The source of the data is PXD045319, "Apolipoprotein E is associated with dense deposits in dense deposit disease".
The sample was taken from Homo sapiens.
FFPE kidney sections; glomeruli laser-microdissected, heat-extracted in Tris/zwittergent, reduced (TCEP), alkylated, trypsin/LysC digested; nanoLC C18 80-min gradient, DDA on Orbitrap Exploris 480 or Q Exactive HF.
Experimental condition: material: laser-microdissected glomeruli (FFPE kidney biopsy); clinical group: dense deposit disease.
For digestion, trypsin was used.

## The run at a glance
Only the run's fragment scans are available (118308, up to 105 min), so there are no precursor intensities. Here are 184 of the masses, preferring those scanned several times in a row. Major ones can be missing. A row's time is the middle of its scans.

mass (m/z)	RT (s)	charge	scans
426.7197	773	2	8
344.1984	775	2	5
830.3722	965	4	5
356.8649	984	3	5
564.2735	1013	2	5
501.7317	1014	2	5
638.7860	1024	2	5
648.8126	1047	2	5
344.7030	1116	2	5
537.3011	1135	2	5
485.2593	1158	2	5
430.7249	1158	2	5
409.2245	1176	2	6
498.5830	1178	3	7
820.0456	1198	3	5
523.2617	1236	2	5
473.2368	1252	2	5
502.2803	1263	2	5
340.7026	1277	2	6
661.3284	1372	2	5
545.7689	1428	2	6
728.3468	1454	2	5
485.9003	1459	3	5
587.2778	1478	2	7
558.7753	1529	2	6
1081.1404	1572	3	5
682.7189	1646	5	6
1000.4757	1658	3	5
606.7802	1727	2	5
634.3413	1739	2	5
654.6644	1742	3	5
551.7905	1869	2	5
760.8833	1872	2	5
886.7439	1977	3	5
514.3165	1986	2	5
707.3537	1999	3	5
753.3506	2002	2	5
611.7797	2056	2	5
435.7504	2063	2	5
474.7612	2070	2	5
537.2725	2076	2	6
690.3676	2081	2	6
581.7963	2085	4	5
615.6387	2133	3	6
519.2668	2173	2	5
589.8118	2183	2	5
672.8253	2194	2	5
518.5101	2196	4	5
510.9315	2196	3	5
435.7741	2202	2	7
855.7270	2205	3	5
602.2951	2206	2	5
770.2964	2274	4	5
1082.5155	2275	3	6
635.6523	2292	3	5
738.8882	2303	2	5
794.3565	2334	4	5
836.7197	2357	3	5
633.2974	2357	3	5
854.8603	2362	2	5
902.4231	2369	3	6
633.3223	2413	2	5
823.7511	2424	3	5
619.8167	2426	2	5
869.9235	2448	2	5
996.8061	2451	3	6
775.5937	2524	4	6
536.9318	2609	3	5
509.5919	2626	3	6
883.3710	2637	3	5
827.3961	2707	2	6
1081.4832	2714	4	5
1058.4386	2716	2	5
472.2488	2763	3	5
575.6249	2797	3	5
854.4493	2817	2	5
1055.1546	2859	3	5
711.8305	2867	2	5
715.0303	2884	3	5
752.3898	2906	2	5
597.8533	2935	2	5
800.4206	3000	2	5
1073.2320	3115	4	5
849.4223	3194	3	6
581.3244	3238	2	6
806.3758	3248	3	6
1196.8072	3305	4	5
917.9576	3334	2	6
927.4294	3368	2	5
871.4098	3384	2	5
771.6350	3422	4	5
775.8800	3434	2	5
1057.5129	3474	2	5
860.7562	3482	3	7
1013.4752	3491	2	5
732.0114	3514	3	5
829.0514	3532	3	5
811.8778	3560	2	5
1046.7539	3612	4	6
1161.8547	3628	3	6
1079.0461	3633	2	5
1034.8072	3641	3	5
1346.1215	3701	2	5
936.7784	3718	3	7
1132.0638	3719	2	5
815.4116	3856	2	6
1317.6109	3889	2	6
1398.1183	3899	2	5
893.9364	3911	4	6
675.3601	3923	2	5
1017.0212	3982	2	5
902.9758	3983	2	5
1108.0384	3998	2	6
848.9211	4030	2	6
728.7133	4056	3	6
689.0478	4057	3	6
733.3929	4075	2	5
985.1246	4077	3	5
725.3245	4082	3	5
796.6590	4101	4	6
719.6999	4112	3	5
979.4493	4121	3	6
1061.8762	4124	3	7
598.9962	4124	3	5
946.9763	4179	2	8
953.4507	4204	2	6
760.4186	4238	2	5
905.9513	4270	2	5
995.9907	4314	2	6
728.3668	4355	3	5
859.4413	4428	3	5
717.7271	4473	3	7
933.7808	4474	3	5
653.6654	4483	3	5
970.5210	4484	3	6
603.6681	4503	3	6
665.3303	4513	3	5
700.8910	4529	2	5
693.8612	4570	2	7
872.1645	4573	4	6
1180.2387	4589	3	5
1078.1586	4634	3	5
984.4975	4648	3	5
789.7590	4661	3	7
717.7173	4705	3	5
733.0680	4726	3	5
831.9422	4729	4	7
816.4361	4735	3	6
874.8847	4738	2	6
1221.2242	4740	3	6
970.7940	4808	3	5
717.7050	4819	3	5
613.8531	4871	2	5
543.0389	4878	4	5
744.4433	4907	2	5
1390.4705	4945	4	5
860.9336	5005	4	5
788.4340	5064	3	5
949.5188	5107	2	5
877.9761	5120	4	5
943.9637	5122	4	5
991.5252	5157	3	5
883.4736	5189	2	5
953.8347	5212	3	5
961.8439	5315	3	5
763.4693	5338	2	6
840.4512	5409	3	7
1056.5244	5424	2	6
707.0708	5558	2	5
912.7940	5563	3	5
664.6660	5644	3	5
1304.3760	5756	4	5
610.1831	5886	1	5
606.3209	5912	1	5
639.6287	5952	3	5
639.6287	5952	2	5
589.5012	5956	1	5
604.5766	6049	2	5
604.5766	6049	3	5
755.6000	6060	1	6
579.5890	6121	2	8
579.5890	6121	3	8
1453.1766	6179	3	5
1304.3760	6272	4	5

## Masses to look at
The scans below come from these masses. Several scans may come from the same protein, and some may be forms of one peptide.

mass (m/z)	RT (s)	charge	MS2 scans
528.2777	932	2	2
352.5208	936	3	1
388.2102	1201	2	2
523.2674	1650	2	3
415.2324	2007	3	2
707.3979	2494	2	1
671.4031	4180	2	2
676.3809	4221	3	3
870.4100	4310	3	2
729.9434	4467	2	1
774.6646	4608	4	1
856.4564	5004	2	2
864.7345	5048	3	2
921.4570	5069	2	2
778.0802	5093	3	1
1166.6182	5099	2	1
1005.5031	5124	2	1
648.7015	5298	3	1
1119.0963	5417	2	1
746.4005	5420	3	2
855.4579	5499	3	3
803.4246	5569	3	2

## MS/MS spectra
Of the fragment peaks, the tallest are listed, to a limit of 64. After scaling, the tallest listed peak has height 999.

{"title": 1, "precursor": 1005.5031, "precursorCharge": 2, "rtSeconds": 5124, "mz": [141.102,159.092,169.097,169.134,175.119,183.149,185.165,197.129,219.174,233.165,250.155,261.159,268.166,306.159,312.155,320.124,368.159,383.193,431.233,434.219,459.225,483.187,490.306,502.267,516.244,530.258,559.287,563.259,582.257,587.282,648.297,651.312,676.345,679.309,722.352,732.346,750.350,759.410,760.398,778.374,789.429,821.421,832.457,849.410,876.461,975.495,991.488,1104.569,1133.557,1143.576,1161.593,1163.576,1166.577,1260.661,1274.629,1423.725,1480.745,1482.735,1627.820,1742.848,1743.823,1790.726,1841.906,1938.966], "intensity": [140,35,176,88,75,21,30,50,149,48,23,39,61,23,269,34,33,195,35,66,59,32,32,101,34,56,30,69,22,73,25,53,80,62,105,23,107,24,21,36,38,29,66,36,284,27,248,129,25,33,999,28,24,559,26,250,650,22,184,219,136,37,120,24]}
Peak annotations: 175.119 -> y1+ +R, 306.159 -> y2+ +M, 434.219 -> y3+ +Q, 563.259 -> y4+ +E, 676.345 -> y5+ +L, 789.429 -> y6+ +I, 876.461 -> y7+ +S, 991.488 -> y8+ +D, 1104.569 -> y9+ +I, 1161.593 -> y10+ +G, 1260.661 -> y11+ +V, 1423.725 -> y12+ +Y, 1480.745 -> y13+ +G, 1627.820 -> y14+ +F, 1742.848 -> y15+ +D, 1841.906 -> y16+ +V, 1938.966 -> y17+ +P, 169.097 -> b2+ +AP, 268.166 -> b3+ +V, 383.193 -> b4+ +D, 530.258 -> b5+ +F, 587.282 -> b6+ +G, 750.350 -> b7+ +Y, 849.410 -> b8+ +V, 1143.576 -> y10-H2O+, 250.155 -> b3-H2O+, 141.102 -> a2+, 502.267 -> a5+, 559.287 -> a6+, 722.352 -> a7+, 821.421 -> a8+, 169.134 -> int. PV-CO, 197.129 -> int. PV, 312.155 -> int. PVD, 320.124 -> int. DFG, 368.159 -> int. FGY, 459.225 -> int. PVDF, 483.187 -> int. DFGY, 516.244 -> int. PVDFG, 679.309 -> int. PVDFGY
Hits: {"APVDFGYVGIDSILEQMR": "high, 99%"}

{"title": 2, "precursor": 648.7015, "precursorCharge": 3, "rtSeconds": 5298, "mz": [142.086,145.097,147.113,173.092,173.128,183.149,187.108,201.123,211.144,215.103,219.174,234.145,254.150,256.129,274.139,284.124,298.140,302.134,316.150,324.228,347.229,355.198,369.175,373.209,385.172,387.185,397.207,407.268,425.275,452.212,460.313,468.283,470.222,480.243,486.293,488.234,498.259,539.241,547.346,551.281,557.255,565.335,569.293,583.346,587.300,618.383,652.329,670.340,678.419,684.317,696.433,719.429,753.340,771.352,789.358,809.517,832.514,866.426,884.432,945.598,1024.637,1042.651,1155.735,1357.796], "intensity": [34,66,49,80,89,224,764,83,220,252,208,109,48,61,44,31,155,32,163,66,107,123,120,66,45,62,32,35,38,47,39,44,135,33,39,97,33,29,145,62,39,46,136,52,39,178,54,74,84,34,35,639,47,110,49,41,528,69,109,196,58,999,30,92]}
Peak annotations: 147.113 -> y1+ +K, 234.145 -> y2+ +S, 347.229 -> y3+ +L, 460.313 -> y4+ +I, 547.346 -> y5+ +S, 618.383 -> y6+ +A, 719.429 -> y7+ +T, 832.514 -> y8+ +I, 945.598 -> y9+ +L, 1042.651 -> y10+ +P, 1155.735 -> y11+ +L, 1357.796 -> y13+ +DS, 215.103 -> b2+ +DV, 316.150 -> b3+ +T, 387.185 -> b4+ +A, 488.234 -> b5+ +T, 587.300 -> b6+ +V, 789.358 -> b8+ +DS, 1024.637 -> y10-H2O+, 298.140 -> b3-H2O+, 369.175 -> b4-H2O+, 470.222 -> b5-H2O+, 569.293 -> b6-H2O+, 684.317 -> b7-H2O+, 771.352 -> b8-H2O+, 884.432 -> b9-H2O+, 187.108 -> a2+, 145.097 -> int. TA-CO, 173.092 -> int. TA, 173.128 -> int. VT-CO, 183.149 -> int. LP-CO, 201.123 -> int. VT, 211.144 -> int. LP, 256.129 -> int. TAT-H2O, 274.139 -> int. TAT, 284.124 -> int. VDS-H2O, 302.134 -> int. VDS, 324.228 -> int. LPL, 373.209 -> int. VTAT, 425.275 -> int. PLIT, 583.346 -> int. PLITAS
Hits: {"DVTATVDSLPLITASILSK": "high, 99%"}

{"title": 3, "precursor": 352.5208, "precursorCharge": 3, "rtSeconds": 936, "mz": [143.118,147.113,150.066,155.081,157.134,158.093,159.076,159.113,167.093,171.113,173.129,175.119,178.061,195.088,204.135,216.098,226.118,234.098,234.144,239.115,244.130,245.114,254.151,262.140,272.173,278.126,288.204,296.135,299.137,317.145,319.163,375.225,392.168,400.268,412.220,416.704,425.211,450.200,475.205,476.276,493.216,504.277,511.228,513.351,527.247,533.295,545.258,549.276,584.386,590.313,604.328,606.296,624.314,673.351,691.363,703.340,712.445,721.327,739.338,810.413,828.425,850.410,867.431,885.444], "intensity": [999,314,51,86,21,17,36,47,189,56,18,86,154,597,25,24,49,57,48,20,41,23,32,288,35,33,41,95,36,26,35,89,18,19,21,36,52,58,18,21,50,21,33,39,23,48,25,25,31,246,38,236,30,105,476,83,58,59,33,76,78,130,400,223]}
Peak annotations: 147.113 -> y1+ +K, 262.140 -> y2+ +D, 375.225 -> y3+ +L, 476.276 -> y4+ +T, 533.295 -> y5+ +G, 590.313 -> y6+ +G, 691.363 -> y7+ +T, 828.425 -> y8+ +H, 885.444 -> y9+ +G, 171.113 -> b2+ +GL, 244.130 -> y2-H2O+, 245.114 -> y2-NH3+, 673.351 -> y7-H2O+, 810.413 -> y8-H2O+, 867.431 -> y9-H2O+, 143.118 -> a2+, 159.076 -> int. TG, 167.093 -> int. GH-CO, 195.088 -> int. GH, 216.098 -> int. TGG, 239.115 -> int. HT, 278.126 -> int. GHT-H2O, 296.135 -> int. GHT, 317.145 -> int. TGGT
Hits: {"GLGHTGGTLDK": "high, 99%"}

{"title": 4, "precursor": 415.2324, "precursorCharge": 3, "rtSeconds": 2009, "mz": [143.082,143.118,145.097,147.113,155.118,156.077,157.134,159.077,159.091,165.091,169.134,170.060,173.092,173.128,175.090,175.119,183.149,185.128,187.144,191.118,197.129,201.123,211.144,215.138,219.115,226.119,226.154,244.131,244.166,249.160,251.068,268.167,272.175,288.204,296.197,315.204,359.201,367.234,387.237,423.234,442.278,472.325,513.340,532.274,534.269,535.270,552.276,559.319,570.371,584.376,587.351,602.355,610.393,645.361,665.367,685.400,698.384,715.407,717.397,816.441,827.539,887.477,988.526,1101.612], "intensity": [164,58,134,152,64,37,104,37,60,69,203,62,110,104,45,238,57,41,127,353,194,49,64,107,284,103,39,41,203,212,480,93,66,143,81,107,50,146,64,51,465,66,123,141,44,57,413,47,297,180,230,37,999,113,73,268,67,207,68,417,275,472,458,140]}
Peak annotations: 175.119 -> y1+ +R, 442.278 -> y4+ +PLG, 570.371 -> y5+ +K, 685.400 -> y6+ +D, 816.441 -> y7+ +M, 887.477 -> y8+ +A, 988.526 -> y9+ +T, 1101.612 -> y10+ +L, 143.082 -> b2+ +AA, 268.167 -> int. PLG
Hits: {"AALTAMDKPLGR": "high, 99%"}

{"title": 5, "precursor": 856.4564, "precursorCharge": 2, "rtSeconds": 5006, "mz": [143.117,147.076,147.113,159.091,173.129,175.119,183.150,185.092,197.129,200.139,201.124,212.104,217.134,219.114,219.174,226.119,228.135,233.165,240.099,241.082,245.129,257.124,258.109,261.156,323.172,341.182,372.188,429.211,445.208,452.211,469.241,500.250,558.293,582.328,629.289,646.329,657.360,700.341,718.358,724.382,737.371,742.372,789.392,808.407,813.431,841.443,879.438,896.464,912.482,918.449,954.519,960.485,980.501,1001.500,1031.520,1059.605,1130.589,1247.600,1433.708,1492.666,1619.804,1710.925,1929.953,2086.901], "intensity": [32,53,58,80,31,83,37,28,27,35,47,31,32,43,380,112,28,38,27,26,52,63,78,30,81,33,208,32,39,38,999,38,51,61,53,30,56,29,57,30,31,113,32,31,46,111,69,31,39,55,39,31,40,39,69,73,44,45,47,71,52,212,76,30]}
Peak annotations: 147.076 -> y1+ +Q, 372.188 -> y3+ +PQ, 469.241 -> y4+ +P, 582.328 -> y5+ +L, 219.114 -> b2+ +FA, 718.358 -> b7+, 789.392 -> b8+ +A, 918.449 -> b9+ +E, 1031.520 -> b10+ +L, 1130.589 -> b11+ +V, 257.124 -> y2-H2O+, 258.109 -> y2-NH3+, 452.211 -> y4-NH3+, 700.341 -> b7-H2O+, 323.172 -> int. PPQ, 429.211 -> int. PSPF, 445.208 -> int. PFAE, 500.250 -> int. PSPFA, 558.293 -> int. PFAEL, 629.289 -> int. PSPFAE, 657.360 -> int. PFAELV
Hits: {"FAAPSPFAELVLPPQQ": "high, 99%"}

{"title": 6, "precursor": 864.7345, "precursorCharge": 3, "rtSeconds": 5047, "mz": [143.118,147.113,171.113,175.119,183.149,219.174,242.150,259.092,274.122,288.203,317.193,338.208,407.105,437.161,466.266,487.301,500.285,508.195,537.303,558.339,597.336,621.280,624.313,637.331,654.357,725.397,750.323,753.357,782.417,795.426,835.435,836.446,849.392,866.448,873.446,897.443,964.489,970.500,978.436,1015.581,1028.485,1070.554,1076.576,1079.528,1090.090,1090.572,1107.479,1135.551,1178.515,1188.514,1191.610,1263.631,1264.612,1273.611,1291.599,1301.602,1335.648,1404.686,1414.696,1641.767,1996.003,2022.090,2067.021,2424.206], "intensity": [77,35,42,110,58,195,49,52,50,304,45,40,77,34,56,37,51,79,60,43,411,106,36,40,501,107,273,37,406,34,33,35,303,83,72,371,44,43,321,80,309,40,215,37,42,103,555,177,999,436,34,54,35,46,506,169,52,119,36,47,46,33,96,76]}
Peak annotations: 175.119 -> y1+ +R, 288.203 -> y2+ +L, 500.285 -> y4+ +PD, 597.336 -> y5+ +P, 654.357 -> y6+ +G, 725.397 -> y7+ +A, 782.417 -> y8+ +G, 897.443 -> y9+ +D, 1028.485 -> y10+ +M, 1188.514 -> y11+ +C(+57.02), 1301.602 -> y12+ +L, 1414.696 -> y13+ +L, 437.161 -> b4+, 508.195 -> b5+ +A, 621.280 -> b6+ +L, 750.323 -> b7+ +E, 849.392 -> b8+ +V, 978.436 -> b9+ +E, 1107.479 -> b10+ +E, 1178.515 -> b11+ +A, 1291.599 -> b12+ +L, 1404.686 -> b13+ +L, 637.331 -> y6-NH3+, 259.092 -> int. EE, 274.122 -> int. LC(+57.02), 407.105 -> int. C(+57.02)MD
Hits: {"C(+39.99)VGHALEVEEALLC(+57.02)MDGAGPPDLR": "medium, 70%", "something unlisted": "very low, 30%"}

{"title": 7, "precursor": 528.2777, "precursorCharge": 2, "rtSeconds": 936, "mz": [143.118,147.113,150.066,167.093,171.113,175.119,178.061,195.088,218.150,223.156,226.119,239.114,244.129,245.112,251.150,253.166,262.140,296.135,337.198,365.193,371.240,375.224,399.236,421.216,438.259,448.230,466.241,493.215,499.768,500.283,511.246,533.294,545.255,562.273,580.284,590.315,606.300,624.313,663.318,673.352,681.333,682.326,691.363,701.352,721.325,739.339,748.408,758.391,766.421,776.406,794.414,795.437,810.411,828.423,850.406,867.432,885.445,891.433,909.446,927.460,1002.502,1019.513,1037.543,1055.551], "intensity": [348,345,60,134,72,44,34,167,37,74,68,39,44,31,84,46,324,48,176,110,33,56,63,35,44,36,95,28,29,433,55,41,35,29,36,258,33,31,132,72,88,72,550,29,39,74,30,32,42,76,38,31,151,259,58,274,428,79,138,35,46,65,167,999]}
The same neutral mass as scan 3, at another charge and at about the same time. The peaks in common include scan 3's y1+, y2+, y3+, y5+, y6+, y7+, y8+ and y9+.
Peak annotations: 147.113 -> y1+ +K, 262.140 -> y2+ +D, 375.224 -> y3+ +L, 533.294 -> y5+ +GT, 590.315 -> y6+ +G, 691.363 -> y7+ +T, 828.423 -> y8+ +H, 885.445 -> y9+ +G, 499.768 -> y10++ +L, 171.113 -> b2+ +GL, 365.193 -> b4+ +GH, 466.241 -> b5+ +T, 580.284 -> b7+ +GG, 681.333 -> b8+ +T, 794.414 -> b9+ +L, 909.446 -> b10+ +D, 244.129 -> y2-H2O+, 245.112 -> y2-NH3+, 673.352 -> y7-H2O+, 810.411 -> y8-H2O+, 867.432 -> y9-H2O+, 448.230 -> b5-H2O+, 562.273 -> b7-H2O+, 663.318 -> b8-H2O+, 776.406 -> b9-H2O+, 891.433 -> b10-H2O+, 143.118 -> a2+, 337.198 -> a4+, 766.421 -> a9+, 1055.551 -> prec+, 167.093 -> int. GH-CO, 195.088 -> int. GH, 239.114 -> int. HT, 296.135 -> int. GHT
Hits: {"GLGHTGGTLDK": "high, 99%"}

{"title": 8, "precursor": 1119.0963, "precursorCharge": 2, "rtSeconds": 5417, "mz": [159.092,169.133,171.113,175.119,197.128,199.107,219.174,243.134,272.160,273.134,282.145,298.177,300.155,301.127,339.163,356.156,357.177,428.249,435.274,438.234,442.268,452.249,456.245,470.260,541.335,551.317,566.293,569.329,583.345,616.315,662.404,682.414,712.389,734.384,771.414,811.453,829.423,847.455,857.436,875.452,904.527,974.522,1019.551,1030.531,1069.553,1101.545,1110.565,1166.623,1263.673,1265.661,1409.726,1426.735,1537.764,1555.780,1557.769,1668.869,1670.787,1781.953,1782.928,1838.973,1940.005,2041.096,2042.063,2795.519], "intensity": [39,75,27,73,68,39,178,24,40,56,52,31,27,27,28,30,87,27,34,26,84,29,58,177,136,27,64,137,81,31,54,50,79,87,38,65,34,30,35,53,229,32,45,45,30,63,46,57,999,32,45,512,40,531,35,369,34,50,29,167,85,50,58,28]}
Peak annotations: 175.119 -> y1+ +R, 435.274 -> y3+ +IF, 662.404 -> y5+ +NI, 904.527 -> y7+ +LE, 1019.551 -> y8+ +D, 1166.623 -> y9+ +F, 1263.673 -> y10+ +P, 1426.735 -> y11+ +Y, 1555.780 -> y12+ +E, 1668.869 -> y13+ +I, 1781.953 -> y14+ +I, 1838.973 -> y15+ +G, 1940.005 -> y16+ +T, 1069.553 -> y18++ +PT, 197.128 -> b2+ +VP, 298.177 -> b3+ +T, 456.245 -> b5+ +TG, 569.329 -> b6+ +I, 682.414 -> b7+ +I, 811.453 -> b8+ +E, 974.522 -> b9+ +Y, 1409.726 -> y11-NH3+, 1537.764 -> y12-H2O+, 438.234 -> b5-H2O+, 551.317 -> b6-H2O+, 1557.769 -> b14-H2O+, 169.133 -> a2+, 428.249 -> a5+, 541.335 -> a6+, 171.113 -> int. GI, 199.107 -> int. PT, 243.134 -> int. IE, 272.160 -> int. TGI, 282.145 -> int. PTT-H2O, 300.155 -> int. PTT, 357.177 -> int. LEN, 470.260 -> int. LENI, 583.345 -> int. PTTGII
Hits: {"VPTTGIIEYPFDLENIIFR": "high, 99%"}

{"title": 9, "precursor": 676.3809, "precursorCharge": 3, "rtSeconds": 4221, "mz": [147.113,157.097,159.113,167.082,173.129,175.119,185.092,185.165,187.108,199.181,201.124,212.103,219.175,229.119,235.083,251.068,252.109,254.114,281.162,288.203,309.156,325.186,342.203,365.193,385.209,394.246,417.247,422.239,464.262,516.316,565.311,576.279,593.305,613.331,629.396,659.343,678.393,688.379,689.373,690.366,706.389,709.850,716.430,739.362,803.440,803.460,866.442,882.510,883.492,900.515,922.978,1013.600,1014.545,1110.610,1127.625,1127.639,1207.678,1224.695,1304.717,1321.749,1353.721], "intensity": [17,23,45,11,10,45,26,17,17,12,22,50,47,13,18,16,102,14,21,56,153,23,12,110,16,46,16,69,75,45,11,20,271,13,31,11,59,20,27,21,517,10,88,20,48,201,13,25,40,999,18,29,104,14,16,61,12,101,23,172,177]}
Peak annotations: 175.119 -> y1+ +R, 288.203 -> y2+ +L, 417.247 -> y3+ +E, 516.316 -> y4+ +V, 629.396 -> y5+ +L, 716.430 -> y6+ +S, 803.460 -> y7+ +S, 900.515 -> y8+ +P, 1013.600 -> y9+ +L, 1127.639 -> y10+ +N, 1321.749 -> y12+ +PP, 252.109 -> b2+ +NH, 365.193 -> b3+ +L, 464.262 -> b4+ +V, 593.305 -> b5+ +E, 706.389 -> b6+ +I, 803.440 -> b7+ +P, 1014.545 -> b9+ +PN, 1127.625 -> b10+ +L, 882.510 -> y8-H2O+, 883.492 -> y8-NH3+, 1207.678 -> y11-NH3+, 1304.717 -> y12-NH3+, 235.083 -> b2-NH3+, 576.279 -> b5-NH3+, 688.379 -> b6-H2O+, 565.311 -> a5+, 678.393 -> a6+, 157.097 -> int. PS-CO, 167.082 -> int. PS-H2O, 173.129 -> int. SL-CO, 185.092 -> int. PS, 201.124 -> int. SL, 212.103 -> int. PN, 229.119 -> int. VE, 309.156 -> int. PPN, 325.186 -> int. PNL, 342.203 -> int. LVE, 385.209 -> int. LPSS, 422.239 -> int. IPPN
Hits: {"NHLVEIPPNLPSSLVELR": "high, 99%"}

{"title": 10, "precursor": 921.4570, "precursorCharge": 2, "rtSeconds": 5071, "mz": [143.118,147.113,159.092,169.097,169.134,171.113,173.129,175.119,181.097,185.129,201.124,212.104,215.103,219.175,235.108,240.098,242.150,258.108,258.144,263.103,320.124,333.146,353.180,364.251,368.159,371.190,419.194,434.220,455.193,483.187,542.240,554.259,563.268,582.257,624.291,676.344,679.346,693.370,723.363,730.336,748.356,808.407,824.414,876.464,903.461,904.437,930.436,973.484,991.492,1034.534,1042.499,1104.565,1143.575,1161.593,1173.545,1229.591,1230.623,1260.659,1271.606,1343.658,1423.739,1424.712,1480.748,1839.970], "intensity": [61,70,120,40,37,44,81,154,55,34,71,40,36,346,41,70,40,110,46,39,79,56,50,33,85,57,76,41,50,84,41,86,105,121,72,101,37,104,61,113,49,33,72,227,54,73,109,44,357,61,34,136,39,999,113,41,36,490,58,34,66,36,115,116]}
Compared with scan 1, the neutral mass is about 168.09 Da lighter. Shared peaks include that scan's y5+, y7+, y8+, y9+, y10+, y11+, y12+ and y13+. Shifted by that mass: scan 1's b4+ to 215.103 (b2+ here), b6+ to 419.194 (b4+ here), b7+ to 582.257 (b5+ here).
Peak annotations: 175.119 -> y1+ +R, 434.220 -> y3+ +QM, 563.268 -> y4+ +E, 676.344 -> y5+ +L, 876.464 -> y7+ +SI, 991.492 -> y8+ +D, 1104.565 -> y9+ +I, 1161.593 -> y10+ +G, 1260.659 -> y11+ +V, 1423.739 -> y12+ +Y, 1480.748 -> y13+ +G, 215.103 -> b2+ +VD, 419.194 -> b4+ +FG, 582.257 -> b5+ +Y, 973.484 -> y8-H2O+, 1143.575 -> y10-H2O+, 554.259 -> a5+, 143.118 -> int. GI-CO, 171.113 -> int. GI, 173.129 -> int. SI-CO, 201.124 -> int. SI, 235.108 -> int. DF-CO, 240.098 -> int. EQ-H2O, 258.108 -> int. EQ, 263.103 -> int. DF, 320.124 -> int. DFG, 353.180 -> int. LEQ-H2O, 368.159 -> int. FGY, 371.190 -> int. LEQ, 483.187 -> int. DFGY
Hits: {"VDFGYVGIDSILEQMR": "high, 99%"}

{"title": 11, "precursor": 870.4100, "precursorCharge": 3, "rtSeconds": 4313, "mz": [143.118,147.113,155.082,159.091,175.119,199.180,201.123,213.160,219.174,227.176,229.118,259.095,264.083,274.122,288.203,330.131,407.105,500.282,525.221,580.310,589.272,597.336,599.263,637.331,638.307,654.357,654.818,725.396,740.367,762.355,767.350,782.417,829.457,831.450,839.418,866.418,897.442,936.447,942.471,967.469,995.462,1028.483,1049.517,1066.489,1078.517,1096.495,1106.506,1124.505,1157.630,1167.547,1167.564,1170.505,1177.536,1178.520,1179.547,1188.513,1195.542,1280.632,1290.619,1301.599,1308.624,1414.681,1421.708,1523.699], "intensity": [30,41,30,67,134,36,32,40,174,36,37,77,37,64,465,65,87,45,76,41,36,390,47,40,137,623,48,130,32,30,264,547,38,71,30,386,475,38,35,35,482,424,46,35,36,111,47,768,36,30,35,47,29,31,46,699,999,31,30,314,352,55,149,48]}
Peak annotations: 175.119 -> y1+ +R, 288.203 -> y2+ +L, 500.282 -> y4+ +PD, 597.336 -> y5+ +P, 654.357 -> y6+ +G, 725.396 -> y7+ +A, 782.417 -> y8+ +G, 897.442 -> y9+ +D, 1028.483 -> y10+ +M, 1188.513 -> y11+ +C(+57.02), 1301.599 -> y12+ +L, 1414.681 -> y13+ +L, 1078.517 -> y20++, 525.221 -> b5+, 638.307 -> b6+ +L, 767.350 -> b7+ +E, 866.418 -> b8+ +V, 995.462 -> b9+ +E, 1124.505 -> b10+ +E, 1195.542 -> b11+ +A, 1308.624 -> b12+ +L, 654.818 -> b12++, 1421.708 -> b13+ +L, 580.310 -> y5-NH3+, 637.331 -> y6-NH3+, 1170.505 -> y11-H2O+, 1177.536 -> b11-H2O+, 589.272 -> b11-H2O++, 1290.619 -> b12-H2O+, 967.469 -> a9+, 1167.547 -> a11+, 1280.632 -> a12+, 155.082 -> int. GP, 199.180 -> int. LL-CO, 201.123 -> int. EV-CO, 227.176 -> int. LL, 229.118 -> int. EV, 259.095 -> int. EE, 274.122 -> int. LC(+57.02), 330.131 -> int. EEA, 407.105 -> int. C(+57.02)MD
Hits: {"C(+57.02)VGHALEVEEALLC(+57.02)MDGAGPPDLR": "high, 99%"}

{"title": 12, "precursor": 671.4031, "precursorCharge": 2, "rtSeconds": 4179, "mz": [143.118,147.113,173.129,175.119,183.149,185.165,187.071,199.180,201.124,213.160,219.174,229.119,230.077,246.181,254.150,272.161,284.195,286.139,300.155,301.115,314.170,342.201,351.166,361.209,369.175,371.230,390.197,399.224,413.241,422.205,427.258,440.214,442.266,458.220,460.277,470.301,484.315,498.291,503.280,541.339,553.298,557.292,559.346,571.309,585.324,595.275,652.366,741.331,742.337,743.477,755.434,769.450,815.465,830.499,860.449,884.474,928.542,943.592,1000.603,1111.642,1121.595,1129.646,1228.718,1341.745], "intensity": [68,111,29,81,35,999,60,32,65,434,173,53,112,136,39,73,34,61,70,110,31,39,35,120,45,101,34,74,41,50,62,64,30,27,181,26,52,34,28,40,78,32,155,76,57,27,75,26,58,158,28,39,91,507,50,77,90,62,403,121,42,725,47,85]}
Peak annotations: 147.113 -> y1+ +K, 246.181 -> y2+ +V, 361.209 -> y3+ +D, 460.277 -> y4+ +V, 559.346 -> y5+ +V, 830.499 -> y8+ +SAL, 1000.603 -> y10+ +GL, 1129.646 -> y11+ +E, 1228.718 -> y12+ +V, 213.160 -> b2+ +LV, 342.201 -> b3+ +E, 399.224 -> b4+ +G, 442.266 -> y4-H2O+, 541.339 -> y5-H2O+, 1111.642 -> y11-H2O+, 652.366 -> b7-H2O+, 185.165 -> a2+, 371.230 -> a4+, 173.129 -> int. LS-CO, 187.071 -> int. EG, 201.124 -> int. LS, 229.119 -> int. VE, 254.150 -> int. LSA-H2O, 272.161 -> int. LSA, 284.195 -> int. ALV, 286.139 -> int. VEG, 300.155 -> int. EGL, 314.170 -> int. VVD, 413.241 -> int. VVDV, 427.258 -> int. LVVD
Hits: {"LVEGLSALVVDVK": "high, 99%"}

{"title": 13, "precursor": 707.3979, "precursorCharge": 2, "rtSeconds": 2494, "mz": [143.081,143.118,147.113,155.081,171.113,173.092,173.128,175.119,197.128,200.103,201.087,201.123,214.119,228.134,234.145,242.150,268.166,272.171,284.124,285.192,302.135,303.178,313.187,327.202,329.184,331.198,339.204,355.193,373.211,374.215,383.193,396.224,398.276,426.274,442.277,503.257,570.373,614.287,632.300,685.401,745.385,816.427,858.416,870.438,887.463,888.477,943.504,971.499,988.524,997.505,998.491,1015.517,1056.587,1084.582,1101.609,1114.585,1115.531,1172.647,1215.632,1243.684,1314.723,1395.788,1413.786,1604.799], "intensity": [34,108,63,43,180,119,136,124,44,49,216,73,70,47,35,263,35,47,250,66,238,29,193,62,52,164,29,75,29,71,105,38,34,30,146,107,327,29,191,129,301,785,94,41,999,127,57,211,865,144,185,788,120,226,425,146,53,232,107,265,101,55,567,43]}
Against scan 4, the neutral mass is about 170.11 Da heavier. Shared peaks include that scan's y1+, y4+, y5+, y6+, y9+ and y10+. Shifted by that mass: scan 4's b2+ to 313.187 (b4+ here).
Peak annotations: 175.119 -> y1+ +R, 442.277 -> y4+ +PLG, 570.373 -> y5+ +K, 685.401 -> y6+ +D, 988.524 -> y9+ +TAM, 1101.609 -> y10+ +L, 1172.647 -> y11+ +A, 1243.684 -> y12+ +A, 1314.723 -> y13+ +A, 171.113 -> b2+ +VA, 242.150 -> b3+ +A, 313.187 -> b4+ +A, 426.274 -> b5+ +L, 971.499 -> y9-NH3+, 1084.582 -> y10-NH3+, 143.118 -> a2+, 285.192 -> a4+, 398.276 -> a5+, 1413.786 -> prec+, 143.081 -> int. AA, 155.081 -> int. TA-H2O, 173.092 -> int. TA, 214.119 -> int. AAA, 268.166 -> int. PLG, 327.202 -> int. AAAL
Hits: {"VAAALTAMDKPLGR": "high, 99%"}
Likely interfering peptide: AETVQAALEEAQR, 2+, precursor 708.36. Ions: 201.087 -> b2+, 302.135 -> b3+, 303.178 -> y2+, 374.215 -> y3+, 503.257 -> y4+, 632.300 -> y5+, 745.385 -> y6+, 816.427 -> y7+, 887.463 -> y8+, 1015.517 -> y9+, 1114.585 -> y10+, 1215.632 -> y11+

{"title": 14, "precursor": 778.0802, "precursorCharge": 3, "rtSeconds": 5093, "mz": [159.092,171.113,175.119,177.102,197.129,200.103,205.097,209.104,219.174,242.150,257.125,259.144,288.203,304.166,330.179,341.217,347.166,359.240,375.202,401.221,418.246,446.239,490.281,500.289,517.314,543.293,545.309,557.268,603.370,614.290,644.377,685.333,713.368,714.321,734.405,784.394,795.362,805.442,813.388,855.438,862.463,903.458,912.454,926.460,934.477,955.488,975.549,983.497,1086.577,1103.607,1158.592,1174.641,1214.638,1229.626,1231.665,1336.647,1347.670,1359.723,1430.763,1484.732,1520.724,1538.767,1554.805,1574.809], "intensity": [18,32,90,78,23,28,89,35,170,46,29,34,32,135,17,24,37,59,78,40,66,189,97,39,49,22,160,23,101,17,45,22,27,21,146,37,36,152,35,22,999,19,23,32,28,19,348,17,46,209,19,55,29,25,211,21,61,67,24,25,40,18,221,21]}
Peak annotations: 175.119 -> y1+ +R, 288.203 -> y2+ +I, 359.240 -> y3+ +A, 490.281 -> y4+ +M, 603.370 -> y5+ +L, 734.405 -> y6+ +M, 805.442 -> y7+ +A, 862.463 -> y8+ +G, 975.549 -> y9+ +I, 1103.607 -> y10+ +Q, 1174.641 -> y11+ +A, 1231.665 -> y12+ +G, 1359.723 -> y13+ +Q, 1430.763 -> y14+ +A, 1574.809 -> y16+ +GS, 205.097 -> b2+ +GF, 304.166 -> b3+ +V, 375.202 -> b4+ +A, 446.239 -> b5+ +A, 545.309 -> b6+ +V, 644.377 -> b7+ +V, 1158.592 -> b13+, 1229.626 -> b14+ +A, 1086.577 -> y10-NH3+, 1214.638 -> y12-NH3+, 177.102 -> a2+, 418.246 -> a5+, 517.314 -> a6+, 171.113 -> int. VA, 200.103 -> int. AQ, 242.150 -> int. QI, 257.125 -> int. AQG, 341.217 -> int. VAAV
Hits: {"GFVAAVVNGSAQGAQIGAMLMAIR": "high, 99%"}

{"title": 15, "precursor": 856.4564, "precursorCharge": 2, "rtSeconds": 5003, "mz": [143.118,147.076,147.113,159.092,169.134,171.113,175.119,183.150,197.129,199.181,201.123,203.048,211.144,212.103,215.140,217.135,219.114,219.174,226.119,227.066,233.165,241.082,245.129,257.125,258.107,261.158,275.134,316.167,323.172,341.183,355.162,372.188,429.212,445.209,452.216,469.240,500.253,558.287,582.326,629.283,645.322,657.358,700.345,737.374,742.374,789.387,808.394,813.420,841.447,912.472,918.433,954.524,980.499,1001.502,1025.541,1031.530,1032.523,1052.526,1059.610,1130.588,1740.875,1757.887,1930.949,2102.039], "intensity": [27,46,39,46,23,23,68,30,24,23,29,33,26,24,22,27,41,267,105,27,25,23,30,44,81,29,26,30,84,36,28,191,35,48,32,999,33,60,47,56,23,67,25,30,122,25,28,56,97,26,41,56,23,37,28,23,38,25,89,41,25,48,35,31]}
Same precursor as scan 5 and at about the same time. Shared peaks include scan 5's b8+, b9+, b10+, b11+, y1+, y3+, y4+ and y5+.
Peak annotations: 147.076 -> y1+ +Q, 275.134 -> y2+ +Q, 372.188 -> y3+ +P, 469.240 -> y4+ +P, 582.326 -> y5+ +L, 219.114 -> b2+ +FA, 789.387 -> b8+, 918.433 -> b9+ +E, 1031.530 -> b10+ +L, 1130.588 -> b11+ +V, 257.125 -> y2-H2O+, 258.107 -> y2-NH3+, 355.162 -> y3-NH3+, 452.216 -> y4-NH3+, 700.345 -> b7-H2O+, 183.150 -> int. LP-CO, 211.144 -> int. LP, 217.135 -> int. PF-CO, 226.119 -> int. PQ, 245.129 -> int. PF, 316.167 -> int. PFA, 323.172 -> int. PPQ, 429.212 -> int. PSPF, 445.209 -> int. PFAE, 500.253 -> int. PSPFA, 657.358 -> int. PFAELV
Hits: {"FAAPSPFAELVLPPQQ": "high, 99%"}

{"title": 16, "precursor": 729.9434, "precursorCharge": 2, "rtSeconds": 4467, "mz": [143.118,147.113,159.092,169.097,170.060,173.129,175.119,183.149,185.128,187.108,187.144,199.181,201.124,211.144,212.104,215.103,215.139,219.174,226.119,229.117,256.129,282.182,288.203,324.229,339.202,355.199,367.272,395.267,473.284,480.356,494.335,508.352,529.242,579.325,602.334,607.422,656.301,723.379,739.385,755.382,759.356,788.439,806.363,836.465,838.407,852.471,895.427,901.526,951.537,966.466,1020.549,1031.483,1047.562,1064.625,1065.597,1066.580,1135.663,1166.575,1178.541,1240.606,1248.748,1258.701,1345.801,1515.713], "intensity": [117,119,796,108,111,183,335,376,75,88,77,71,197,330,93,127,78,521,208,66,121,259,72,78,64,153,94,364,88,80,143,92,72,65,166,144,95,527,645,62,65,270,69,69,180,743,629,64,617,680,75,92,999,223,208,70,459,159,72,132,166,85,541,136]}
Peak annotations: 175.119 -> y1+ +R, 473.284 -> y5+, 602.334 -> y6+ +E, 739.385 -> y7+ +H, 852.471 -> y8+ +L, 951.537 -> y9+ +V, 1064.625 -> y10+ +L, 1135.663 -> y11+ +A, 1248.748 -> y12+ +L, 1345.801 -> y13+ +P, 211.144 -> b2+ +LP, 324.229 -> b3+ +L, 395.267 -> b4+ +A, 508.352 -> b5+ +L, 607.422 -> b6+ +V, 183.149 -> a2+, 367.272 -> a4+, 480.356 -> a5+, 282.182 -> int. PLA, 494.335 -> int. PLALV
Hits: {"LPLALVLHELGAGR": "high, 99%"}

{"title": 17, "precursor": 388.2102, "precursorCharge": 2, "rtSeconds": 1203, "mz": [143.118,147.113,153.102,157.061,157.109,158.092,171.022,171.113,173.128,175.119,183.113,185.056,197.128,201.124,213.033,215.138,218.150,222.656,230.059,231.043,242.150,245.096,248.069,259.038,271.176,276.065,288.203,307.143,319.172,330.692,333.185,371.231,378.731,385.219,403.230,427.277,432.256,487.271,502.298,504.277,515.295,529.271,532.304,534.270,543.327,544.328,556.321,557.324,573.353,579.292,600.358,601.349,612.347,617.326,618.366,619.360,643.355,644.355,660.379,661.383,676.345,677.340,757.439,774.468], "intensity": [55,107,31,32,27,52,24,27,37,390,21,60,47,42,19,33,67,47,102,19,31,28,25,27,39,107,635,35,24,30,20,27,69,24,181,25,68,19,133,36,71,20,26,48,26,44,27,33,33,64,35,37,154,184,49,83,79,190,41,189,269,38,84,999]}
Peak annotations: 175.119 -> y1+ +R, 319.172 -> y3+ +SG, 432.256 -> y4+ +I, 579.292 -> y5+ +M(+15.99), 676.345 -> y6+ +P, 197.128 -> b2+ +VP, 157.109 -> y1-H2O+, 158.092 -> y1-NH3+, 515.295 -> y5-CH4SO+, 612.347 -> y6-CH4SO+
Hits: {"VPM(+15.99)ISGR": "high, 99%"}

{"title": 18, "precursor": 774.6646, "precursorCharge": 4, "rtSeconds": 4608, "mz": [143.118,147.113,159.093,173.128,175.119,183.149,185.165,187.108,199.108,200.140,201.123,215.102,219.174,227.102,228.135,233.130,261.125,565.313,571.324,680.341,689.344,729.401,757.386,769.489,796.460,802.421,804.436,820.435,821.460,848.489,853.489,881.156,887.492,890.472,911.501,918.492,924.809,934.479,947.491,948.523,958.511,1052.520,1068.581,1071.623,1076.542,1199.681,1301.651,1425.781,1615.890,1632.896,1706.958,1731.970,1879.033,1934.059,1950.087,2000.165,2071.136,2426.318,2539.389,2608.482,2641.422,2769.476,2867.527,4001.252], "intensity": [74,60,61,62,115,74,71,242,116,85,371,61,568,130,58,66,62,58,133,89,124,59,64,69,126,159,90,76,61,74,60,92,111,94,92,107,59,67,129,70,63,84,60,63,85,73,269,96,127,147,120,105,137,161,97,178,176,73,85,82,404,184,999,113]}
Peak annotations: 175.119 -> y1+ +R, 887.492 -> y7+, 1071.623 -> y9+ +AI, 1199.681 -> y10+ +Q, 853.489 -> y14++, 1934.059 -> y16+ +LD, 2071.136 -> y17+ +H, 2641.422 -> y22+, 881.156 -> y22+++, 2867.527 -> y24+ +PE, 1425.781 -> y24-NH3++, 201.123 -> a2+
Hits: {"DLPETLNELHLDHNK(+14.02)IQAIELEDLLR": "very low, 35%", "something unlisted": "medium, 65%"}

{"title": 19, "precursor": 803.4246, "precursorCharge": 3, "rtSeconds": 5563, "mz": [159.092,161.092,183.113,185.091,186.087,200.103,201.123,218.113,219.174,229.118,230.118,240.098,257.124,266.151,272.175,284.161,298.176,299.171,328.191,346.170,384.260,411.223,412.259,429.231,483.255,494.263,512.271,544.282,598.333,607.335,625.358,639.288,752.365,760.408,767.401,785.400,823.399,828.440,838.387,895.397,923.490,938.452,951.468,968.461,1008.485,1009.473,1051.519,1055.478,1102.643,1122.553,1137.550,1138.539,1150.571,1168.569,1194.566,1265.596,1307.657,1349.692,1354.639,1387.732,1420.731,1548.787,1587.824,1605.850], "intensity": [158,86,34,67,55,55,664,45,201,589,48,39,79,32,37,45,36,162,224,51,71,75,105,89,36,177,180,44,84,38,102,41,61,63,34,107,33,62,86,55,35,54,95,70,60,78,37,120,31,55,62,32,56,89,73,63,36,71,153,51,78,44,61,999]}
Peak annotations: 161.092 -> y2+ +AA, 218.113 -> y3+ +G, 346.170 -> y4+ +Q, 968.461 -> y11+, 1055.478 -> y12+ +S, 1168.569 -> y13+ +L, 1354.639 -> y14+ +W, 229.118 -> b2+ +DL, 328.191 -> b3+ +V, 429.231 -> b4+ +T, 828.440 -> b9+, 200.103 -> y3-H2O+, 1150.571 -> y13-H2O+, 411.223 -> b4-H2O+, 512.271 -> b5-H2O+, 625.358 -> b6-H2O+, 923.490 -> b19-H2O++, 201.123 -> a2+, 186.087 -> int. QG, 257.124 -> int. AQG, 299.171 -> int. LGGA, 159.092 -> immonium W
Hits: {"DLVTTLGGALLWLSGHAGTQAQGAA": "fairly high, 90%"}

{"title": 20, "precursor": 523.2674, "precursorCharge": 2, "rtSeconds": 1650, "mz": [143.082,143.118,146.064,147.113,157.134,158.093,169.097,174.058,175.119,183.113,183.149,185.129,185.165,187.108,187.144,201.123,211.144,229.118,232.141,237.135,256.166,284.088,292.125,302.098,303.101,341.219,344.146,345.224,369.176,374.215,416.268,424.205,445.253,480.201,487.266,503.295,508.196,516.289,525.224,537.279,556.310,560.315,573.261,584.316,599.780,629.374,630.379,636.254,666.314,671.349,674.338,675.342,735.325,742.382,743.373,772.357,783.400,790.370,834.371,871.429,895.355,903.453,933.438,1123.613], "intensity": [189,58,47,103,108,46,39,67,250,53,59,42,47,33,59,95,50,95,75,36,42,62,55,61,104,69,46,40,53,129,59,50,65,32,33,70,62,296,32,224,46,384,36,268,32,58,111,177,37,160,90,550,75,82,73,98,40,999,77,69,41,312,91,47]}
Peak annotations: 175.119 -> y1+ +R, 232.141 -> y2+ +G, 345.224 -> y3+ +L, 503.295 -> y5+ +SA, 560.315 -> y6+ +G, 675.342 -> y7+ +D, 790.370 -> y8+ +D, 903.453 -> y9+ +L, 143.082 -> b2+ +AA, 256.166 -> b3+ +L, 158.093 -> y1-NH3+, 772.357 -> y8-H2O+, 157.134 -> int. AL-CO, 185.129 -> int. AL, 201.123 -> int. LD-CO, 229.118 -> int. LD, 344.146 -> int. LDD
Hits: {"AALDDGSALGR": "high, 99%"}

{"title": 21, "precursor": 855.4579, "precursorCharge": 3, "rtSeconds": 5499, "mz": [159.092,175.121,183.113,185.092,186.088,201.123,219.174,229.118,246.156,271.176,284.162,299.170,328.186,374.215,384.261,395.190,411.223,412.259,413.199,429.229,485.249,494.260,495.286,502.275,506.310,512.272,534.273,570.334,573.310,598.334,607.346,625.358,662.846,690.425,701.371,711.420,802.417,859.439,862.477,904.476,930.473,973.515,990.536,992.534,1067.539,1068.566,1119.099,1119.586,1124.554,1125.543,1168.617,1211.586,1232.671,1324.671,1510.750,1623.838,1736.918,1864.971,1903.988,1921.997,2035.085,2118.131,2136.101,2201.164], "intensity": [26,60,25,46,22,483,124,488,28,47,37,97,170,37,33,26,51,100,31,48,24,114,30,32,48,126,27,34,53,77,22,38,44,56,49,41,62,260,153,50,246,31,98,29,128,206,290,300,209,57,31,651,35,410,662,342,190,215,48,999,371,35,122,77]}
Against scan 19, the neutral mass is about 156.10 Da heavier. The peaks in common include that scan's b2+, b3+ and b4+. Shifted by that mass: that scan's y3+ to 374.215 (y4+ here), y4+ to 502.275 (y5+ here), y11+ to 1124.554 (y12+ here), y12+ to 1211.586 (y13+ here), y13+ to 1324.671 (y14+ here).
Peak annotations: 175.121 -> y1+ +R, 246.156 -> y2+ +A, 374.215 -> y4+ +GA, 502.275 -> y5+ +Q, 573.310 -> y6+ +A, 701.371 -> y7+ +Q, 802.417 -> y8+ +T, 859.439 -> y9+ +G, 930.473 -> y10+ +A, 1067.539 -> y11+ +H, 534.273 -> y11++, 1124.554 -> y12+ +G, 1211.586 -> y13+ +S, 1324.671 -> y14+ +L, 662.846 -> y14++, 1510.750 -> y15+ +W, 1623.838 -> y16+ +L, 1736.918 -> y17+ +L, 904.476 -> y18++ +A, 1864.971 -> y19+ +G, 1921.997 -> y20+ +G, 2035.085 -> y21+ +L, 1068.566 -> y22++ +T, 1119.099 -> y23++ +T, 1168.617 -> y24++ +V, 229.118 -> b2+ +DL, 328.186 -> b3+ +V, 429.229 -> b4+ +T, 485.249 -> y5-NH3+, 1903.988 -> y20-H2O+, 2118.131 -> y22-H2O+, 411.223 -> b4-H2O+, 512.272 -> b5-H2O+, 625.358 -> b6-H2O+, 201.123 -> a2+, 186.088 -> int. QG, 299.170 -> int. LGGA, 159.092 -> immonium W
Hits: {"DLVTTLGGALLWLSGHAGTQAQGAAR": "high, 99%"}

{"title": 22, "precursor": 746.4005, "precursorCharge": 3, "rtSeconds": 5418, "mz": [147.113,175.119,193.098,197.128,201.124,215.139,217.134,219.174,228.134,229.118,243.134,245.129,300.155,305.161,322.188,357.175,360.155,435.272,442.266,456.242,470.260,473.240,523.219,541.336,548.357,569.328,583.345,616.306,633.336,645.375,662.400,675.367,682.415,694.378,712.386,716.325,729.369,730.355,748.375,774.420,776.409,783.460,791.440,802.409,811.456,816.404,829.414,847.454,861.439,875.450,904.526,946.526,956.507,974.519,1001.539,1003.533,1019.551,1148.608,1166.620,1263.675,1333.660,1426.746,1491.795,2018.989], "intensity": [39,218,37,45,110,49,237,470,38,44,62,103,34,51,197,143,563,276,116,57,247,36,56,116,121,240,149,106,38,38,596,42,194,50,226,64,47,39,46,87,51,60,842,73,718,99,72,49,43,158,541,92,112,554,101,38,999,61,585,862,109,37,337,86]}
The same neutral mass as scan 8, at another charge and at about the same time. Shared peaks include that scan's y1+, y3+, y5+, y7+, y8+, y9+, y10+ and y11+.
Peak annotations: 175.119 -> y1+ +R, 322.188 -> y2+ +F, 435.272 -> y3+ +I, 548.357 -> y4+ +I, 662.400 -> y5+ +N, 791.440 -> y6+ +E, 904.526 -> y7+ +L, 1019.551 -> y8+ +D, 1166.620 -> y9+ +F, 1263.675 -> y10+ +P, 1426.746 -> y11+ +Y, 197.128 -> b2+ +VP, 456.242 -> b5+ +TTG, 569.328 -> b6+ +I, 682.415 -> b7+ +I, 811.456 -> b8+ +E, 974.519 -> b9+ +Y, 1333.660 -> b12+ +PFD, 305.161 -> y2-NH3+, 645.375 -> y5-NH3+, 774.420 -> y6-NH3+, 1001.539 -> y8-H2O+, 1148.608 -> y9-H2O+, 956.507 -> b9-H2O+, 541.336 -> a6+, 783.460 -> a8+, 946.526 -> a9+, 201.124 -> int. DL-CO, 215.139 -> int. IE-CO, 217.134 -> int. PF-CO, 228.134 -> int. NI, 229.118 -> int. DL, 243.134 -> int. IE, 245.129 -> int. PF, 300.155 -> int. PTT, 357.175 -> int. LEN, 360.155 -> int. PFD, 470.260 -> int. LENI, 473.240 -> int. PFDL, 523.219 -> int. YPFD, 583.345 -> int. PTTGII, 716.325 -> int. PFDLEN
Hits: {"VPTTGIIEYPFDLENIIFR": "high, 99%"}

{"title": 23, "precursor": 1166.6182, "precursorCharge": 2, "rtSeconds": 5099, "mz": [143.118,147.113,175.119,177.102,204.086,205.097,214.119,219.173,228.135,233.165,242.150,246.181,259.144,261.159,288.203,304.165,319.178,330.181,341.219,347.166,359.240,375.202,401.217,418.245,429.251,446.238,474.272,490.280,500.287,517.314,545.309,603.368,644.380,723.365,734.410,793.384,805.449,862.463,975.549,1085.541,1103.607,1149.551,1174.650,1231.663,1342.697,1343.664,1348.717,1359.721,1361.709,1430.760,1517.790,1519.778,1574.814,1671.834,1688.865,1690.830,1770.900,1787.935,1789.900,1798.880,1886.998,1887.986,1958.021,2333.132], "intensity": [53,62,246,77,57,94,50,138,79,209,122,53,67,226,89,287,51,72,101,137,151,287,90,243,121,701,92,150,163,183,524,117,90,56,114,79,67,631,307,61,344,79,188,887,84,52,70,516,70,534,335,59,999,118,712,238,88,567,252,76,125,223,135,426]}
Same neutral mass as scan 14, at another charge and at about the same time. Recurring here: that scan's y8+, y9+, y10+, y11+, y12+, y13+, y14+ and y16+.
Peak annotations: 175.119 -> y1+ +R, 288.203 -> y2+ +I, 359.240 -> y3+ +A, 490.280 -> y4+ +M, 603.368 -> y5+ +L, 734.410 -> y6+ +M, 805.449 -> y7+ +A, 862.463 -> y8+ +G, 975.549 -> y9+ +I, 1103.607 -> y10+ +Q, 1174.650 -> y11+ +A, 1231.663 -> y12+ +G, 1359.721 -> y13+ +Q, 1430.760 -> y14+ +A, 1517.790 -> y15+ +S, 1574.814 -> y16+ +G, 1688.865 -> y17+ +N, 1787.935 -> y18+ +V, 1886.998 -> y19+ +V, 1958.021 -> y20+ +A, 205.097 -> b2+ +GF, 304.165 -> b3+ +V, 375.202 -> b4+ +A, 446.238 -> b5+ +A, 545.309 -> b6+ +V, 644.380 -> b7+ +V, 1342.697 -> y13-NH3+, 1671.834 -> y17-NH3+, 1770.900 -> y18-NH3+, 177.102 -> a2+, 418.245 -> a5+, 517.314 -> a6+, 214.119 -> int. VN, 242.150 -> int. QI, 341.219 -> int. VAAV, 429.251 -> int. LMAI, 1887.986 -> y19+ iso1
Hits: {"GFVAAVVNGSAQGAQIGAMLMAIR": "high, 99%"}

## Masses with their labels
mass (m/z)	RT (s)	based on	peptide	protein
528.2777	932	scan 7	GLGHTGGTLDK	TYMP
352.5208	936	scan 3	GLGHTGGTLDK	TYMP
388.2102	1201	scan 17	VPM(+15.99)ISGR	TYMP
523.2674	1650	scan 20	AALDDGSALGR	TYMP
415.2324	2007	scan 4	AALTAMDKPLGR	TYMP
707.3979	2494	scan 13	VAAALTAMDKPLGR	TYMP
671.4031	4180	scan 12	LVEGLSALVVDVK	TYMP
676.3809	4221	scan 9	NHLVEIPPNLPSSLVELR	BGN
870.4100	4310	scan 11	C(+57.02)VGHALEVEEALLC(+57.02)MDGAGPPDLR	TYMP
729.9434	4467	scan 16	LPLALVLHELGAGR	TYMP
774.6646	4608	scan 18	DLPETLNELHLDHNK(+14.02)IQAIELEDLLR (only a guess)	BGN, if the peptide is right
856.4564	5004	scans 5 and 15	FAAPSPFAELVLPPQQ	TYMP
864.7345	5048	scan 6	C(+39.99)VGHALEVEEALLC(+57.02)MDGAGPPDLR (uncertain)	TYMP, if the peptide is right
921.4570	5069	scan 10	VDFGYVGIDSILEQMR	SEPTIN9
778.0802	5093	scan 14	GFVAAVVNGSAQGAQIGAMLMAIR	TYMP
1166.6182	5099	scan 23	GFVAAVVNGSAQGAQIGAMLMAIR	TYMP
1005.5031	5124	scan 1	APVDFGYVGIDSILEQMR	SEPTIN9
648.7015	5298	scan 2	DVTATVDSLPLITASILSK	TYMP
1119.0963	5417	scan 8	VPTTGIIEYPFDLENIIFR	GNA11 (or a close relative)
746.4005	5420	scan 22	VPTTGIIEYPFDLENIIFR	GNA11 (or a close relative)
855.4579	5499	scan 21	DLVTTLGGALLWLSGHAGTQAQGAAR	TYMP
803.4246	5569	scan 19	DLVTTLGGALLWLSGHAGTQAQGAA	TYMP

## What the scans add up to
- Scans 1 and 10: 2 peptides of Septin-9 (SEPTIN9, Q9UHD8). These scans cover residues 272-289 of its 586 residues.
- Scans 2, 3, 4, 5, 7, 11, 12, 13, 14, 15, 16, 17, 19, 20, 21 and 23: 13 peptides of Thymidine phosphorylase (TYMP, P19971). These scans cover residues 56-79, 140-157, 203-221, 223-235, 266-329, 332-342, 395-408 and 467-482 of its 482 residues. Scan 6 may belong here too.